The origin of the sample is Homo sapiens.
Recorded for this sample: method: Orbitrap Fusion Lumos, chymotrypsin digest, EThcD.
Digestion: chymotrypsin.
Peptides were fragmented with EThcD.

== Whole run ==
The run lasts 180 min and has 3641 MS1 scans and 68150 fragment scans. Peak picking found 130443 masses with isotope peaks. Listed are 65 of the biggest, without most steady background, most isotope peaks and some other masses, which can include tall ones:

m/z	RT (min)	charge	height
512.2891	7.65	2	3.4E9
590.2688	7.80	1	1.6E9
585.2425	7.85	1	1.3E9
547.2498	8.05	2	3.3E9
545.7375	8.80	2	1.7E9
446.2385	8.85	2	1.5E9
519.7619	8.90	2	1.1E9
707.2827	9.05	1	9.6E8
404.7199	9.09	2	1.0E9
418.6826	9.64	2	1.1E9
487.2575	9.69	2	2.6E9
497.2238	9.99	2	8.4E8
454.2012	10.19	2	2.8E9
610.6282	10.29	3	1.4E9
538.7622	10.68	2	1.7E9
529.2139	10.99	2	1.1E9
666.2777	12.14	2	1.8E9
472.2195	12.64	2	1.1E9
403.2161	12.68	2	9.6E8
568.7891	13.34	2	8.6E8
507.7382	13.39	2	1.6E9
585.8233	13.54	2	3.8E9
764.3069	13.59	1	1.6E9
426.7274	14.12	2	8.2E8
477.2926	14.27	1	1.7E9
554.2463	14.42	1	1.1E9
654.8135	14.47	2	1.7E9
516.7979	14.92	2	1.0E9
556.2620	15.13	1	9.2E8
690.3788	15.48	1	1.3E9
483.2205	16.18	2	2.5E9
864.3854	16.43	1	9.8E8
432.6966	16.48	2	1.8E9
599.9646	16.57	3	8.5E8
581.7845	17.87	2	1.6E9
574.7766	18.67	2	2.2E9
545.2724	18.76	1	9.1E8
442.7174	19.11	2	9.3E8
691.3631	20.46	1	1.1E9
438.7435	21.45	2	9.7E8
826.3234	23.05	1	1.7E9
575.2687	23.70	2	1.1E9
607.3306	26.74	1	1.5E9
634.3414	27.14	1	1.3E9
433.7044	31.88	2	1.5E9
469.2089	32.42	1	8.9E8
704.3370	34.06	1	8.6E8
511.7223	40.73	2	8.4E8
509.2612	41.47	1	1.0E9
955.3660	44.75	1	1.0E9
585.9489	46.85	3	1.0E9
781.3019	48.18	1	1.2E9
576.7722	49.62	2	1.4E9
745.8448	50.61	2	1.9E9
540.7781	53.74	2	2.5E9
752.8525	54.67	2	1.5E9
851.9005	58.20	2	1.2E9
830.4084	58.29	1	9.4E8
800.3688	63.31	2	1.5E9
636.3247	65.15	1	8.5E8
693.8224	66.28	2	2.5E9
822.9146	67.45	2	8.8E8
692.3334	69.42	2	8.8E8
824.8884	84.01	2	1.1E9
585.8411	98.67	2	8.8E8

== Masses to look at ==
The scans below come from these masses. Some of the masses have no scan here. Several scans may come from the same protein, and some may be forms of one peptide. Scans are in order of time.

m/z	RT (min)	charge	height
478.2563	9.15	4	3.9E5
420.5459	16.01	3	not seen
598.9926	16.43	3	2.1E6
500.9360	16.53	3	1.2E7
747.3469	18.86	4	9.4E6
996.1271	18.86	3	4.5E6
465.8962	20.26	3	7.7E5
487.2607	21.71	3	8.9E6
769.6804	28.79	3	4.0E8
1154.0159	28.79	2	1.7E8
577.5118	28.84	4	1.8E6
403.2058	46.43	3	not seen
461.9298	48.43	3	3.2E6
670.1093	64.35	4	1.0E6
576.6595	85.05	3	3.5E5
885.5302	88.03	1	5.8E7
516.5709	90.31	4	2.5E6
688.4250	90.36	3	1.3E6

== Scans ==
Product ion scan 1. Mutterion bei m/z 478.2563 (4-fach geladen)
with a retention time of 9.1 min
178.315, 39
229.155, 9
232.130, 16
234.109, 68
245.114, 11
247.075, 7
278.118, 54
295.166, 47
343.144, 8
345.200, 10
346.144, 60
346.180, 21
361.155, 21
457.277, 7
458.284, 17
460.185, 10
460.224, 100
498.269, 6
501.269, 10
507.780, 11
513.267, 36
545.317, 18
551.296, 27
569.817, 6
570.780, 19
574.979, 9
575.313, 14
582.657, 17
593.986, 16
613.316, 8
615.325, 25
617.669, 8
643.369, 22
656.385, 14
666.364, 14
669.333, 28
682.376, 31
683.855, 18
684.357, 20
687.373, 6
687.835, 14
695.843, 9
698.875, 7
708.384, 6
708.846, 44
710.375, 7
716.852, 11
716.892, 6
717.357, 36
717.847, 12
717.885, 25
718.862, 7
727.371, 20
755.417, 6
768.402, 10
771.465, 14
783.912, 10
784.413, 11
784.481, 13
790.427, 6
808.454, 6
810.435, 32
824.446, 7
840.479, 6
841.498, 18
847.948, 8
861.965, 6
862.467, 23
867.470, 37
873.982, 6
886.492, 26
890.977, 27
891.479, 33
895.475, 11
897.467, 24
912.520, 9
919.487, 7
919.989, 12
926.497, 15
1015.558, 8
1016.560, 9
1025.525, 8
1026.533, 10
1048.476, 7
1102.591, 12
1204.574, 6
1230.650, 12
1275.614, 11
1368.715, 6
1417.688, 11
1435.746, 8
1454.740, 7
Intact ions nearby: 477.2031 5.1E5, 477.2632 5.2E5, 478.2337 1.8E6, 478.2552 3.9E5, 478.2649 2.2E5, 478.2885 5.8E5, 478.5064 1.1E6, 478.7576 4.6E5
Best candidate: GGGRISHQSQDKKIHVY
How sure: high, 99%
Next best: none found
Source protein: 14 kDa phosphohistidine phosphatase (PHPT1, Q9NRX4)
Fragment matches: 345.20 c(4); 457.28 c(5)-H; 458.28 c(5); 498.27 b(14)+++; 507.78 z(8)++; 513.27 c(10)++; 545.32 c(6); 551.30 z(9)++; 570.78 c(11)++; 574.98 z(14)+++; 575.31 z(14)+++ isotope; 582.66 c(16)+++; 593.99 z(15)+++; 615.33 z(10)++; 643.37 z(5); 682.38 c(7); 683.86 z(11)++; 684.36 z(11)++ isotope; 698.88 c(13)++; 727.37 z(12)++; 755.42 c(14)++; 771.47 z(6); 783.91 z(13)++; 784.41 z(13)++ isotope; 810.44 c(8); 861.97 z(14)++; 886.49 z(7); 897.47 c(9); 1015.56 z(8)+H; 1016.56 z(8)+H isotope; 1025.53 c(10); 1026.53 c(10) isotope; 1102.59 z(9)+H; 1230.65 z(10)+H; 1454.74 z(12)+H

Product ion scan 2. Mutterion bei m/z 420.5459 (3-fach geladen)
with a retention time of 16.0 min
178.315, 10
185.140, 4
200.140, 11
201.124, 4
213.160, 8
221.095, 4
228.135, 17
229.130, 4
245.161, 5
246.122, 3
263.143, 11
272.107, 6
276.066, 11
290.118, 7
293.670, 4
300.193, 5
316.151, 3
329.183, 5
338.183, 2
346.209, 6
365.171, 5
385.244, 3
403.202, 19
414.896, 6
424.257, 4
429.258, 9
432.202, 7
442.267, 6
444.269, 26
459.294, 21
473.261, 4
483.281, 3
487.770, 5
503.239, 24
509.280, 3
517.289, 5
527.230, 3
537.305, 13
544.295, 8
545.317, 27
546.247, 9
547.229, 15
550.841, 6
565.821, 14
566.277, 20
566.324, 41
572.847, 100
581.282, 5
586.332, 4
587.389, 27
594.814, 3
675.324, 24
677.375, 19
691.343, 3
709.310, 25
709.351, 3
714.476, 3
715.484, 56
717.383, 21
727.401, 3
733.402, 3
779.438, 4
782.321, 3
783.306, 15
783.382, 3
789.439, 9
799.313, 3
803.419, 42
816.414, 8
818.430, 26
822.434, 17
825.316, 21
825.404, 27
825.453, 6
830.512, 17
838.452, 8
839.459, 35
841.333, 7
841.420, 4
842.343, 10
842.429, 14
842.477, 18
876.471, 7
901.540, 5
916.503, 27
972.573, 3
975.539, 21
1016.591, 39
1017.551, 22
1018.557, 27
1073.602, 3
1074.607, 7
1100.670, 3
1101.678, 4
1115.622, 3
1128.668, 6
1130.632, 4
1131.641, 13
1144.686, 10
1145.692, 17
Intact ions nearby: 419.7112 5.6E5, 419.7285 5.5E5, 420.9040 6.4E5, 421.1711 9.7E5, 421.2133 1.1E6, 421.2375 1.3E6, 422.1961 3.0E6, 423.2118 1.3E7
Best candidate: none found

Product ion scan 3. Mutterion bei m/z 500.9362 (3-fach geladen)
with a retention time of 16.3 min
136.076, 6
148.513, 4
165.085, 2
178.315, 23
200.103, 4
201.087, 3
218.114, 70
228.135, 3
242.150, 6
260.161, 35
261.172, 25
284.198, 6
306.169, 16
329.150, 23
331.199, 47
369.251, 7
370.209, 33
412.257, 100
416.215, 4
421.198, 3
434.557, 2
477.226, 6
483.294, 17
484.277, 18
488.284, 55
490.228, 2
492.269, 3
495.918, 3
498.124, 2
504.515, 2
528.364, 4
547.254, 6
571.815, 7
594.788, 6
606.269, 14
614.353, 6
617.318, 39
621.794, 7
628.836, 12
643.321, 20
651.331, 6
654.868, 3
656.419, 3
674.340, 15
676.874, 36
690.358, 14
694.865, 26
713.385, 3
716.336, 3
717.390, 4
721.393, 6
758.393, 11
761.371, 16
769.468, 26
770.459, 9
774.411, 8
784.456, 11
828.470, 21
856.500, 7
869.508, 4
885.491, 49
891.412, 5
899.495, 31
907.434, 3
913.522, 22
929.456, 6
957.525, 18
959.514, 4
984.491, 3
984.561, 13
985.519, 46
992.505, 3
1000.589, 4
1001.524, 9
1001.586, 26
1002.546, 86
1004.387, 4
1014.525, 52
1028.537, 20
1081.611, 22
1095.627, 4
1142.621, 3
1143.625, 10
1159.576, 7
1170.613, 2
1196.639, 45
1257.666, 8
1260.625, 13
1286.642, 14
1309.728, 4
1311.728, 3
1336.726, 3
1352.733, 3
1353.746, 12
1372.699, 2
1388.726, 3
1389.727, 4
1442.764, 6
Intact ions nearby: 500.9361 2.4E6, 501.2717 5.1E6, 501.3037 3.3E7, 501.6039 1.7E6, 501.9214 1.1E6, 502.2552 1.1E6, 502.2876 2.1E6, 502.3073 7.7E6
Best candidate: EVNKRPSGVPDRF
How sure: high, 99%
Next best: none found
Source protein: Immunoglobulin lambda-1 light chain (P0DOX8)
Fragment matches: 306.17 z(2); 421.20 z(3); 488.28 c(4); 571.82 z(10)++; 617.32 z(5); 628.84 z(11)++; 674.34 z(6); 676.87 c(12)++; 690.36 y(6); 761.37 z(7); 828.47 c(7); 885.49 c(8); 984.56 c(9); 1014.53 z(9); 1081.61 c(10); 1142.62 z(10); 1143.63 z(10)+H; 1196.64 c(11); 1257.67 z(11)+H; 1352.73 c(12); 1353.75 y(12)-H2O

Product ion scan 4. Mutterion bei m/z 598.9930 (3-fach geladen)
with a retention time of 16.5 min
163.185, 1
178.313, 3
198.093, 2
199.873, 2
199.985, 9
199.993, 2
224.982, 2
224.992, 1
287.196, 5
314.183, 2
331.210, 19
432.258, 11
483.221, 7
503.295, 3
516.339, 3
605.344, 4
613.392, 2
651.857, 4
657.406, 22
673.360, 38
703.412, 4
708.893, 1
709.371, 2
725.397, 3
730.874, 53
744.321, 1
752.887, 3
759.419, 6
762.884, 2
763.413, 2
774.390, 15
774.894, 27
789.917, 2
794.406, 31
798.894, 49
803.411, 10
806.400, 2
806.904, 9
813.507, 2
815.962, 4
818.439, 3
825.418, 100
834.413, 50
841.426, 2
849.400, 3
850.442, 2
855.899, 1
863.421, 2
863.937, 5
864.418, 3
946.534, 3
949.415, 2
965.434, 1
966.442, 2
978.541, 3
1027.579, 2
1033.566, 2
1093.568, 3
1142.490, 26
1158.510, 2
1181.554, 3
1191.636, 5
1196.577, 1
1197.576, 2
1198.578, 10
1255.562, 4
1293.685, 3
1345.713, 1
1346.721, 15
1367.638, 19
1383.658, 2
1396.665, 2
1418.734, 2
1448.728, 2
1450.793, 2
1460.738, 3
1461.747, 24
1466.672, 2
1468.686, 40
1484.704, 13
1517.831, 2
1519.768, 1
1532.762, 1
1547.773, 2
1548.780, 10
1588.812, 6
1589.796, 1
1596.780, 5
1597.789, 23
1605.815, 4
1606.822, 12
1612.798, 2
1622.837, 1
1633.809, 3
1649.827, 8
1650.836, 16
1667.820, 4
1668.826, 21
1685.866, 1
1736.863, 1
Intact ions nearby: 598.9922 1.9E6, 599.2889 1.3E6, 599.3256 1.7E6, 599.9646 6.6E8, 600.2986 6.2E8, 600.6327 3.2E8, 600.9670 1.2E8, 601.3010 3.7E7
Best candidate: VTERTVDKSTGKPTLY
How sure: fairly high, 90%
Next best: none found
Fragment matches: 503.30 c(4); 605.34 z(5); 651.86 b(12)++; 703.41 c(6); 708.89 c(13)++; 725.40 z(13)++; 759.42 c(14)++; 763.41 z(7); 789.92 z(14)++; 815.96 c(15)++; 818.44 c(7); 850.44 z(8); 946.53 c(8); 978.54 z(9); 1033.57 c(9); 1093.57 z(10); 1191.64 c(11); 1293.69 z(12); 1450.79 z(13)+H; 1517.83 c(14)

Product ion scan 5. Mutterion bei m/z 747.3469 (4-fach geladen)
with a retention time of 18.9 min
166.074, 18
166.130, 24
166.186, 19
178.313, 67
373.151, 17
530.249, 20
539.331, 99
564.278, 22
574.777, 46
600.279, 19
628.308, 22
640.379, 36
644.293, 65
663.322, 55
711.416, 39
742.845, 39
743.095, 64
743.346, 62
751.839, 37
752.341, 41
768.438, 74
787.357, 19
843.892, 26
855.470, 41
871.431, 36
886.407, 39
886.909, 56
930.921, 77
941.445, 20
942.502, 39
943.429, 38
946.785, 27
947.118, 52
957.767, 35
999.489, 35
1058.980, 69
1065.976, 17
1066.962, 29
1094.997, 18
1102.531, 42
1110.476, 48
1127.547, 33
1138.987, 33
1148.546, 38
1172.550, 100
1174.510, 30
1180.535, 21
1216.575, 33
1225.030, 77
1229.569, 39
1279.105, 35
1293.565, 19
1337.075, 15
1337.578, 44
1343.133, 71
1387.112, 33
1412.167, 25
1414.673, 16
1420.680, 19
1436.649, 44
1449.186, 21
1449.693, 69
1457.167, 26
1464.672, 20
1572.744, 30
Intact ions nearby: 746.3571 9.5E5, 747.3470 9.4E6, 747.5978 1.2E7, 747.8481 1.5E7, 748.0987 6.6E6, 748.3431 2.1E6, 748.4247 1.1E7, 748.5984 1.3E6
Best candidate: VVVSHTAGSSC(+57.02)NTPASC(+57.02)QQQARNVQHY
How sure: high, 99%
Next best: none found
Source protein: Peptidoglycan recognition protein 1 (PGLYRP1, O75594)
Fragment matches: 530.25 z(4); 539.33 c(5); 564.28 z(9)++; 600.28 b(12)++; 628.31 z(10)++; 640.38 c(6); 644.29 z(5); 711.42 c(7); 742.85 precursor-H2O++++; 743.10 precursor-NH3++++; 743.35 precursor-NH3++++ isotope; 751.84 z(12)++; 752.34 z(12)++ isotope; 768.44 c(8); 787.36 z(13)++; 843.89 y(14)++; 855.47 c(9); 871.43 z(7); 886.41 z(15)++; 886.91 z(15)++ isotope; 930.92 c(18)++; 941.45 c(26)+++; 942.50 c(10); 943.43 z(16)++; 957.77 z(26)+++; 999.49 z(8); 1058.98 c(20)++; 1066.96 z(18)++; 1102.53 c(11); 1110.48 z(19)++; 1127.55 z(9); 1138.99 z(20)++; 1172.55 c(22)++; 1174.51 z(21)++; 1216.58 c(12); 1225.03 z(22)++; 1229.57 c(23)++; 1279.11 c(24)++; 1293.57 z(23)++; 1337.08 z(24)++; 1337.58 z(24)++ isotope; 1343.13 c(25)++; 1414.67 c(14); 1572.74 c(16)

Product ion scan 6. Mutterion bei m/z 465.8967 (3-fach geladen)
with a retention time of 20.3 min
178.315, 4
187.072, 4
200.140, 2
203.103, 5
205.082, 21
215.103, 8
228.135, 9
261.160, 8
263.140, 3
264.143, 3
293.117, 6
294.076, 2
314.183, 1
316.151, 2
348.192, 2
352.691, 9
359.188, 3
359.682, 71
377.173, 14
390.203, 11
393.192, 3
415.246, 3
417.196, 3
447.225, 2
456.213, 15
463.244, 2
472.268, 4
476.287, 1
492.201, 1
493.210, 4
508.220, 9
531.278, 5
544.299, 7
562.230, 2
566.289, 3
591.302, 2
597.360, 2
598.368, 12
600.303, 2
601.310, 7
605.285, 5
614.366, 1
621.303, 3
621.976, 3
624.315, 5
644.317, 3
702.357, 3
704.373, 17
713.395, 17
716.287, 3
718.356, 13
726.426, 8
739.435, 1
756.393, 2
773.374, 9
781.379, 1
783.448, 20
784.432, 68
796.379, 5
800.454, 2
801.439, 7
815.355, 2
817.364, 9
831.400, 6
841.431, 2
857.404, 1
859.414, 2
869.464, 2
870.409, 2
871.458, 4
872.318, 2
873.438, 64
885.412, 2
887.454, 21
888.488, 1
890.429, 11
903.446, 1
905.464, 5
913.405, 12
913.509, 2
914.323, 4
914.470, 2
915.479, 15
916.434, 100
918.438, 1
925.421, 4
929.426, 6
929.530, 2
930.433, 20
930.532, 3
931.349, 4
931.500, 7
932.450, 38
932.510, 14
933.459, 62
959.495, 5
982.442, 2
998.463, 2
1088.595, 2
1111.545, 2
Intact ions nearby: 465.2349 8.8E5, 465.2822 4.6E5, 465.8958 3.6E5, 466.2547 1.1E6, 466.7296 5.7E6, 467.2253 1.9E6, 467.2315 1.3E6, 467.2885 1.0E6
Best candidate: FHIGETEKKC(+57.02)F
How sure: fairly high, 90%
Next best: none found
Source protein: Transmembrane emp24 domain-containing protein 9 (TMED9, Q9BVK6)
Fragment matches: 415.25 c(3); 472.27 c(4); 544.30 c(9)++; 566.29 z(4); 600.30 c(5)-H; 601.31 c(5); 624.32 c(10)++; 702.36 c(6); 796.38 z(6); 831.40 c(7); 925.42 z(7); 959.50 c(8); 982.44 z(8); 998.46 y(8); 1111.55 y(9)

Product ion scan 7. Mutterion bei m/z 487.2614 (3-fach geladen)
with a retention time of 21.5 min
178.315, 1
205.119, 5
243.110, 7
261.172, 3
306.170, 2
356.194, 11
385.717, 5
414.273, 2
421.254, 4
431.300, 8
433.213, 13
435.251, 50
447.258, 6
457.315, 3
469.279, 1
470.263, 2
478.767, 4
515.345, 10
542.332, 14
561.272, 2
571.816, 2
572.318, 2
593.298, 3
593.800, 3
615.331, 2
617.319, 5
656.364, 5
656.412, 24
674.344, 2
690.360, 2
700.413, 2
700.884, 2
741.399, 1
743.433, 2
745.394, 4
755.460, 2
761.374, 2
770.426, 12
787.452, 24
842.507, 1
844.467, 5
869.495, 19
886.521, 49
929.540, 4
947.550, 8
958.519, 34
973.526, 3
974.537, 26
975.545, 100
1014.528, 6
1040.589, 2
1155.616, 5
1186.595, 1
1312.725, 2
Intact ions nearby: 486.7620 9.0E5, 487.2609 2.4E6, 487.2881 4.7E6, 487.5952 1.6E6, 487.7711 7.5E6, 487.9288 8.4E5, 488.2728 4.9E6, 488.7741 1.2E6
Best candidate: DVSKRPSGVPDRF
How sure: high, 99%
Next best: none found
Source protein: Immunoglobulin lambda variable 2-11 (IGLV2-11, P01706)
Fragment matches: 306.17 z(2); 385.72 b(7)++; 447.26 c(4); 571.82 z(10)++; 572.32 z(10)++ isotope; 615.33 z(11)++; 617.32 z(5); 656.36 c(12)++; 674.34 z(6); 690.36 y(6); 700.41 c(6); 761.37 z(7); 770.43 b(7); 787.45 c(7); 844.47 c(8); 1014.53 z(9); 1040.59 c(10); 1155.62 c(11)

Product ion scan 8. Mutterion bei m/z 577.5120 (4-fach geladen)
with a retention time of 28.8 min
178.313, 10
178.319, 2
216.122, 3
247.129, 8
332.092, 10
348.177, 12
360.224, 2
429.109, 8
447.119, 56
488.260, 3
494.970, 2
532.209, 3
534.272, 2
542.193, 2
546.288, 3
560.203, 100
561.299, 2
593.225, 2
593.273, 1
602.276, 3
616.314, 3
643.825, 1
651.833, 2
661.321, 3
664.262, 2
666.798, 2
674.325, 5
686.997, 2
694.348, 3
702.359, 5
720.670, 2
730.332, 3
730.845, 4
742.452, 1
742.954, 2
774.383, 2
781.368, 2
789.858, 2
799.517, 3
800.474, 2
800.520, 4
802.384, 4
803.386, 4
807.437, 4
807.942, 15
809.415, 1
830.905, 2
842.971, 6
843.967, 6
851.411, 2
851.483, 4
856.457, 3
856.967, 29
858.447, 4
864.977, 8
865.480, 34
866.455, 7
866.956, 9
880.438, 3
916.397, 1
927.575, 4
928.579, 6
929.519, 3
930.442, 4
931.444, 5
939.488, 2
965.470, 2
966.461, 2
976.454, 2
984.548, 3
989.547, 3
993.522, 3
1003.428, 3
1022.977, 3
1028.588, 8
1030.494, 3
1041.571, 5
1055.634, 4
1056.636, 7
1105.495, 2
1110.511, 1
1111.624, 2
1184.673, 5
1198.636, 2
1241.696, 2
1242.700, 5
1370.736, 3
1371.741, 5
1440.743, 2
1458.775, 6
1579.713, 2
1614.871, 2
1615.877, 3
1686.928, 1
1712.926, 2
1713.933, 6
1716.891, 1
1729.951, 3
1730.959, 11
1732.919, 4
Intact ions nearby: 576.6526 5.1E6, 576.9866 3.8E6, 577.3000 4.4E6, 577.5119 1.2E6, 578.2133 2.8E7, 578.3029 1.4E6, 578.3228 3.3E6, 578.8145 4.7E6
Best candidate: SC(+57.02)QVTHEGSTVEKTVAPTEC(+57.02)S
How sure: fairly high, 90%
Next best: none found
Source protein: Immunoglobulin lambda-1 light chain (P0DOX8) (or a close relative)
Fragment matches: 593.23 y(5); 593.27 c(5); 602.28 c(11)++; 661.32 y(12)++; 664.26 y(6); 666.80 c(12)++; 687.00 c(19)+++; 730.33 c(6); 730.85 c(13)++; 781.37 c(14)++; 789.86 z(15)++; 830.91 c(15)++; 916.40 c(8); 965.47 c(18)++; 966.46 y(18)++; 976.45 z(9); 1003.43 c(9); 1030.49 y(19)++; 1105.50 z(10); 1110.51 y(20)++; 1579.71 z(15)+H

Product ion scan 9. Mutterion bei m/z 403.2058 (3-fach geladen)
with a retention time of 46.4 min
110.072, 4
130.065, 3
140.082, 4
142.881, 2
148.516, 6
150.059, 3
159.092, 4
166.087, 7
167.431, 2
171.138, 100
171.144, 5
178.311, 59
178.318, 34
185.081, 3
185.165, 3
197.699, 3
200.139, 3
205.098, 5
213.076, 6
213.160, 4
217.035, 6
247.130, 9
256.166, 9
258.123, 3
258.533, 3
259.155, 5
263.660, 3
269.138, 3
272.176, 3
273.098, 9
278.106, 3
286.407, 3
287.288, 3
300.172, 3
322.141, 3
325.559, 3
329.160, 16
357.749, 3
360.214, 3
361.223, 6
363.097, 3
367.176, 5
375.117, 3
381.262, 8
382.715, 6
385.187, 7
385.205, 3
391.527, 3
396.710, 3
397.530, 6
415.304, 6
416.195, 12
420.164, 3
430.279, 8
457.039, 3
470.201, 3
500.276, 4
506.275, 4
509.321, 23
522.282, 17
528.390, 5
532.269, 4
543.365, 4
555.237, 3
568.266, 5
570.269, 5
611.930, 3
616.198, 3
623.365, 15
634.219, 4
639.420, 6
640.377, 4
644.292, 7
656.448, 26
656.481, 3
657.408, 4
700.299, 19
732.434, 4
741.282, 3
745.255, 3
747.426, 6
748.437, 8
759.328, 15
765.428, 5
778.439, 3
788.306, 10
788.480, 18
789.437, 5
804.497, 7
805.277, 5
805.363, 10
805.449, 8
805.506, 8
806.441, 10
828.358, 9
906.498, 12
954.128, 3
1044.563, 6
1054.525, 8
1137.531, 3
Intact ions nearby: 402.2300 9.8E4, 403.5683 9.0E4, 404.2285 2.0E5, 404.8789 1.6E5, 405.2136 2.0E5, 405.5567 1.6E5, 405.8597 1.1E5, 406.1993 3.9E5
Best candidate: HLIQNWPHY
How sure: high, 99%
Next best: none found
Source protein: Peptidoglycan recognition protein 1 (PGLYRP1, O75594)
Fragment matches: 110.07 imm. H; 159.09 imm. W; 381.26 c(3); 396.71 b(6)++; 397.53 precursor-NH3+++; 416.20 y(3); 509.32 c(4); 522.28 c(8)++; 623.37 c(5); 700.30 z(5); 828.36 z(6); 906.50 c(7); 1054.53 z(8)

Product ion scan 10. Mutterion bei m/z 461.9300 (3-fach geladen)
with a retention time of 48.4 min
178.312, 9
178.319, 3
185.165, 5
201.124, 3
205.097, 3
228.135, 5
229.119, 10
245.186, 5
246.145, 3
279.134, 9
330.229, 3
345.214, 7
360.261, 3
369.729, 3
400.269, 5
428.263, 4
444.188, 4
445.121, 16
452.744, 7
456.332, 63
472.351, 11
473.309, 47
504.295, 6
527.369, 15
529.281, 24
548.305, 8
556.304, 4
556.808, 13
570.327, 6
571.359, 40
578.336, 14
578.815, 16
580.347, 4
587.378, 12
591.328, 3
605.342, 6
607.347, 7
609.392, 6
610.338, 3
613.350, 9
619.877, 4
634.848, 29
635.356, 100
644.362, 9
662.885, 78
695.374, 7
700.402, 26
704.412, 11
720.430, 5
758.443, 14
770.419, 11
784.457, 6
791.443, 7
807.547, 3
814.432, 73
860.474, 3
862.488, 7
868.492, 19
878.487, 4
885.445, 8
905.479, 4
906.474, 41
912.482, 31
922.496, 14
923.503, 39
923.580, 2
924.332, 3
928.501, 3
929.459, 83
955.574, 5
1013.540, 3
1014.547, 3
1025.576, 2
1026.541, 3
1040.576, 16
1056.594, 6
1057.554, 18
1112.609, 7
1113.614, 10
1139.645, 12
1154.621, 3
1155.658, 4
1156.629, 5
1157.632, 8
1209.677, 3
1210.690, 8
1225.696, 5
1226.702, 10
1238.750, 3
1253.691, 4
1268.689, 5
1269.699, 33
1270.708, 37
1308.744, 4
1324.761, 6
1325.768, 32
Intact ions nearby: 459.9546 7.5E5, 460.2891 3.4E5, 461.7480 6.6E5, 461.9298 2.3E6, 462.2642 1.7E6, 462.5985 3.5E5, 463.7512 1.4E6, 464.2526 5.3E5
Best candidate: VEVKDPEDKVIL
How sure: high, 99%
Next best: none found
Source protein: Transmembrane emp24 domain-containing protein 9 (TMED9, Q9BVK6)
Fragment matches: 201.12 a(2); 229.12 b(2); 245.19 y(2); 246.15 c(2); 345.21 c(3); 456.33 z(4); 472.35 y(4); 473.31 c(4); 529.28 c(9)++; 570.33 z(10)++; 571.36 z(5); 578.34 y(10)++; 578.82 c(10)++; 587.38 y(5); 634.85 z(11)++; 635.36 c(11)++; 700.40 z(6); 814.43 c(7); 912.48 z(8); 928.50 y(8); 929.46 c(8); 1040.58 z(9); 1056.59 y(9); 1057.55 c(9); 1139.65 z(10); 1155.66 y(10); 1156.63 c(10); 1268.69 z(11); 1269.70 c(11); 1270.71 c(11) isotope

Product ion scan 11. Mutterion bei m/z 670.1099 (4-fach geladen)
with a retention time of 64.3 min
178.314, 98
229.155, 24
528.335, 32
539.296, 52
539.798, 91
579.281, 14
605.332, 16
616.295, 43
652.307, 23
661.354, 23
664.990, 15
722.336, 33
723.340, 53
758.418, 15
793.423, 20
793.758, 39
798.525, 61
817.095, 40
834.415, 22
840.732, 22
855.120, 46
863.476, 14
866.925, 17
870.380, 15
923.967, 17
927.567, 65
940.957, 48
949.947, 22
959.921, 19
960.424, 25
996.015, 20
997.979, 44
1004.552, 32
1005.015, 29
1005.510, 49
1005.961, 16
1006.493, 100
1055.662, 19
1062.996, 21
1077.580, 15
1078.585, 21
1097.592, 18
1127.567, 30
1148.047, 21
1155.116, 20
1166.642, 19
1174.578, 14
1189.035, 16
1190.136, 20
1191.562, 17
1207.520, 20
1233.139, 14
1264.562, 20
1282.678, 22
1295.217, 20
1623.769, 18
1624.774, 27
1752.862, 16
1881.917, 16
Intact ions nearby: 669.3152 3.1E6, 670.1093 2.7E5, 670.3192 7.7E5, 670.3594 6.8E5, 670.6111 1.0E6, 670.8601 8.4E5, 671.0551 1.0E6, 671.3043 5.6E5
Best candidate: VVLPFPKEKARTAEC(+57.02)PGPAQNASPL
How sure: fairly high, 90%
Next best: none found
Source protein: Fetuin-B (FETUB, Q9UGM5)
Fragment matches: 229.16 y(2); 528.34 c(9)++; 793.76 c(22)+++; 798.53 c(7); 817.10 b(23)+++; 855.12 c(24)+++; 927.57 c(8); 940.96 z(18)++; 1055.66 c(9); 1097.59 c(20)++; 1190.14 c(22)++; 1623.77 z(16); 1624.77 z(16)+H; 1752.86 z(17)+H; 1881.92 z(18)+H

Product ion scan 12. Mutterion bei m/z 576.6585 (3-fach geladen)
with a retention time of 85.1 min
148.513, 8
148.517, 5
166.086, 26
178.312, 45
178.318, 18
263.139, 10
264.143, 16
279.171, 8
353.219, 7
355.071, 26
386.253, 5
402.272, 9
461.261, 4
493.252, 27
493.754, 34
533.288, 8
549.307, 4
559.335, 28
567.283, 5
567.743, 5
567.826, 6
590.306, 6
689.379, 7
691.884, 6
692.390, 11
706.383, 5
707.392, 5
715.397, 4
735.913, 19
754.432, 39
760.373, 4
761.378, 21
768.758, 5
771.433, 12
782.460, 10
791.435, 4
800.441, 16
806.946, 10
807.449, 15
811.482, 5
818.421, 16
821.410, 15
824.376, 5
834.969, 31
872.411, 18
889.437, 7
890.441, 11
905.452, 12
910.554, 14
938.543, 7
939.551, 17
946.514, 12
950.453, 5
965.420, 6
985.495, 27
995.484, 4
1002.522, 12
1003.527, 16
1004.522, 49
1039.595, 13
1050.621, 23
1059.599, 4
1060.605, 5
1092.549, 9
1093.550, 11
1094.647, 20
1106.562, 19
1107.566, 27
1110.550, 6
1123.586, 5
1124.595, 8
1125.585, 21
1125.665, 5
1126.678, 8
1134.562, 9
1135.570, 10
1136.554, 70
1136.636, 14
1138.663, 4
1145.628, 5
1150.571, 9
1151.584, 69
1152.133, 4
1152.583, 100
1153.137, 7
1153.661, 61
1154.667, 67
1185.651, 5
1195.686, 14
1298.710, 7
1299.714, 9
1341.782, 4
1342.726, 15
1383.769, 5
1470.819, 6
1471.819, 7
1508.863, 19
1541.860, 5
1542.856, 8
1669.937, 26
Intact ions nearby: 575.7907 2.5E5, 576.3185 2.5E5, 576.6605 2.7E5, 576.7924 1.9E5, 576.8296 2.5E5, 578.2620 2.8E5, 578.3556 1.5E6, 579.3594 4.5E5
Best candidate: unknown

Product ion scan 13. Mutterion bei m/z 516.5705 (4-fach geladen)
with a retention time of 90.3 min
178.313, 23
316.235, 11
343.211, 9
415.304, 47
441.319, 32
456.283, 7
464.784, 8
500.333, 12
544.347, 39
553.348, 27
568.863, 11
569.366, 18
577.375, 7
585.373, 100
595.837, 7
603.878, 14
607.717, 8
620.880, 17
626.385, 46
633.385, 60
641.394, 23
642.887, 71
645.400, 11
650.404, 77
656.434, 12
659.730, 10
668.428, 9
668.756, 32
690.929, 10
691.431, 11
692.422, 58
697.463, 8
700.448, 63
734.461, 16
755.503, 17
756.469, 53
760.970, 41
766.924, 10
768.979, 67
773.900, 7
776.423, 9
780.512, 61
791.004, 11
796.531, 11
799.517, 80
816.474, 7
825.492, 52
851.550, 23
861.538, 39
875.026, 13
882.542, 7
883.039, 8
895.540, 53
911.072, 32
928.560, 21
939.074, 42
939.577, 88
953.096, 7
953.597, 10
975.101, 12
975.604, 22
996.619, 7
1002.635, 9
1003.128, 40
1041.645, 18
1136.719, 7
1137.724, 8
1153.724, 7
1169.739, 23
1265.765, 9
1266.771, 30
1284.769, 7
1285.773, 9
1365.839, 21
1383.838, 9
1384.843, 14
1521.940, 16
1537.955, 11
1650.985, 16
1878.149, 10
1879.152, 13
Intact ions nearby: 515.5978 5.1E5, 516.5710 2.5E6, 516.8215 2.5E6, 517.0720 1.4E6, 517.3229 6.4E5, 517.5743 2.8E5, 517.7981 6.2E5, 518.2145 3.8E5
Best candidate: GIKVERVEIKDVKLPVQL
How sure: high, 99%
Next best: none found
Source protein: Stomatin (STOM, P27105)
Fragment matches: 316.24 c(3); 343.21 z(3); 415.30 c(4); 456.28 y(4); 464.78 c(8)++; 544.35 c(5); 553.35 z(5); 568.86 z(10)++; 569.37 y(5); 585.37 c(10)++; 607.72 c(16)+++; 626.39 z(16)+++; 633.39 z(11)++; 641.39 y(11)++; 642.89 c(11)++; 650.40 c(17)+++; 690.93 y(12)++; 691.43 y(12)++ isotope; 692.42 c(12)++; 697.46 y(6); 700.45 c(6); 756.47 c(13)++; 760.97 z(13)++; 768.98 y(13)++; 780.51 z(7); 796.53 y(7); 799.52 c(7); 825.49 z(14)++; 861.54 c(15)++; 875.03 z(15)++; 883.04 y(15)++; 895.54 z(8); 911.07 c(16)++; 928.56 c(8); 939.07 z(16)++; 939.58 z(16)++ isotope; 975.10 c(17)++; 975.60 c(17)++ isotope; 1041.65 c(9); 1136.72 z(10); 1137.72 z(10)+H; 1169.74 c(10); 1265.77 z(11); 1266.77 z(11)+H; 1284.77 c(11); 1285.77 c(11) isotope; 1365.84 z(12)+H; 1383.84 c(12); 1384.84 c(12) isotope; 1521.94 z(13)+H; 1650.99 z(14)+H; 1878.15 z(16)+H; 1879.15 z(16)+H isotope

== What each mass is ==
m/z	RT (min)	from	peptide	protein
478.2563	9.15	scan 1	GGGRISHQSQDKKIHVY	PHPT1
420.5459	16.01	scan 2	not assigned	-
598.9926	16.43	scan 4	VTERTVDKSTGKPTLY	-
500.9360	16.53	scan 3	EVNKRPSGVPDRF	Immunoglobulin lambda-1 light chain (P0DOX8)
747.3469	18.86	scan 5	VVVSHTAGSSC(+57.02)NTPASC(+57.02)QQQARNVQHY	PGLYRP1
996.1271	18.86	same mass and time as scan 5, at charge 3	VVVSHTAGSSC(+57.02)NTPASC(+57.02)QQQARNVQHY	PGLYRP1
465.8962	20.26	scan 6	FHIGETEKKC(+57.02)F	TMED9
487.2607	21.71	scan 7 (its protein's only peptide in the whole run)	DVSKRPSGVPDRF	IGLV2-11 (rests on one peptide)
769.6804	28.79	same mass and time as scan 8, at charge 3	SC(+57.02)QVTHEGSTVEKTVAPTEC(+57.02)S	Immunoglobulin lambda-1 light chain (P0DOX8) (or a close relative)
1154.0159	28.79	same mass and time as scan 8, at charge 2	SC(+57.02)QVTHEGSTVEKTVAPTEC(+57.02)S	Immunoglobulin lambda-1 light chain (P0DOX8) (or a close relative)
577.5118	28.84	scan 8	SC(+57.02)QVTHEGSTVEKTVAPTEC(+57.02)S	Immunoglobulin lambda-1 light chain (P0DOX8) (or a close relative)
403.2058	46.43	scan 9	HLIQNWPHY	PGLYRP1
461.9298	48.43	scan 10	VEVKDPEDKVIL	TMED9
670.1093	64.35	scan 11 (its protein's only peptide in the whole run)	VVLPFPKEKARTAEC(+57.02)PGPAQNASPL	FETUB (rests on one peptide)
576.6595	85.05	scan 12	not assigned	-
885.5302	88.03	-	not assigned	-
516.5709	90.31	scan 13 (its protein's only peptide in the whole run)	GIKVERVEIKDVKLPVQL	STOM (rests on one peptide)
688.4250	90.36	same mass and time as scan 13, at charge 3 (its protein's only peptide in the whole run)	GIKVERVEIKDVKLPVQL	STOM (rests on one peptide)

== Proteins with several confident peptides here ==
- Scans 3 and 8: 2 peptides of Immunoglobulin lambda-1 light chain (P0DOX8). These scans cover residues 52-64 and 196-216 of its 216 residues. 1 of the peptides could also come from a close relative.
- Scans 5 and 9: 2 peptides of Peptidoglycan recognition protein 1 (PGLYRP1, O75594). These scans cover residues 57-83 and 185-193 of its 196 residues.
- Scans 6 and 10: 2 peptides of Transmembrane emp24 domain-containing protein 9 (TMED9, Q9BVK6). These scans cover residues 40-50 and 87-98 of its 235 residues.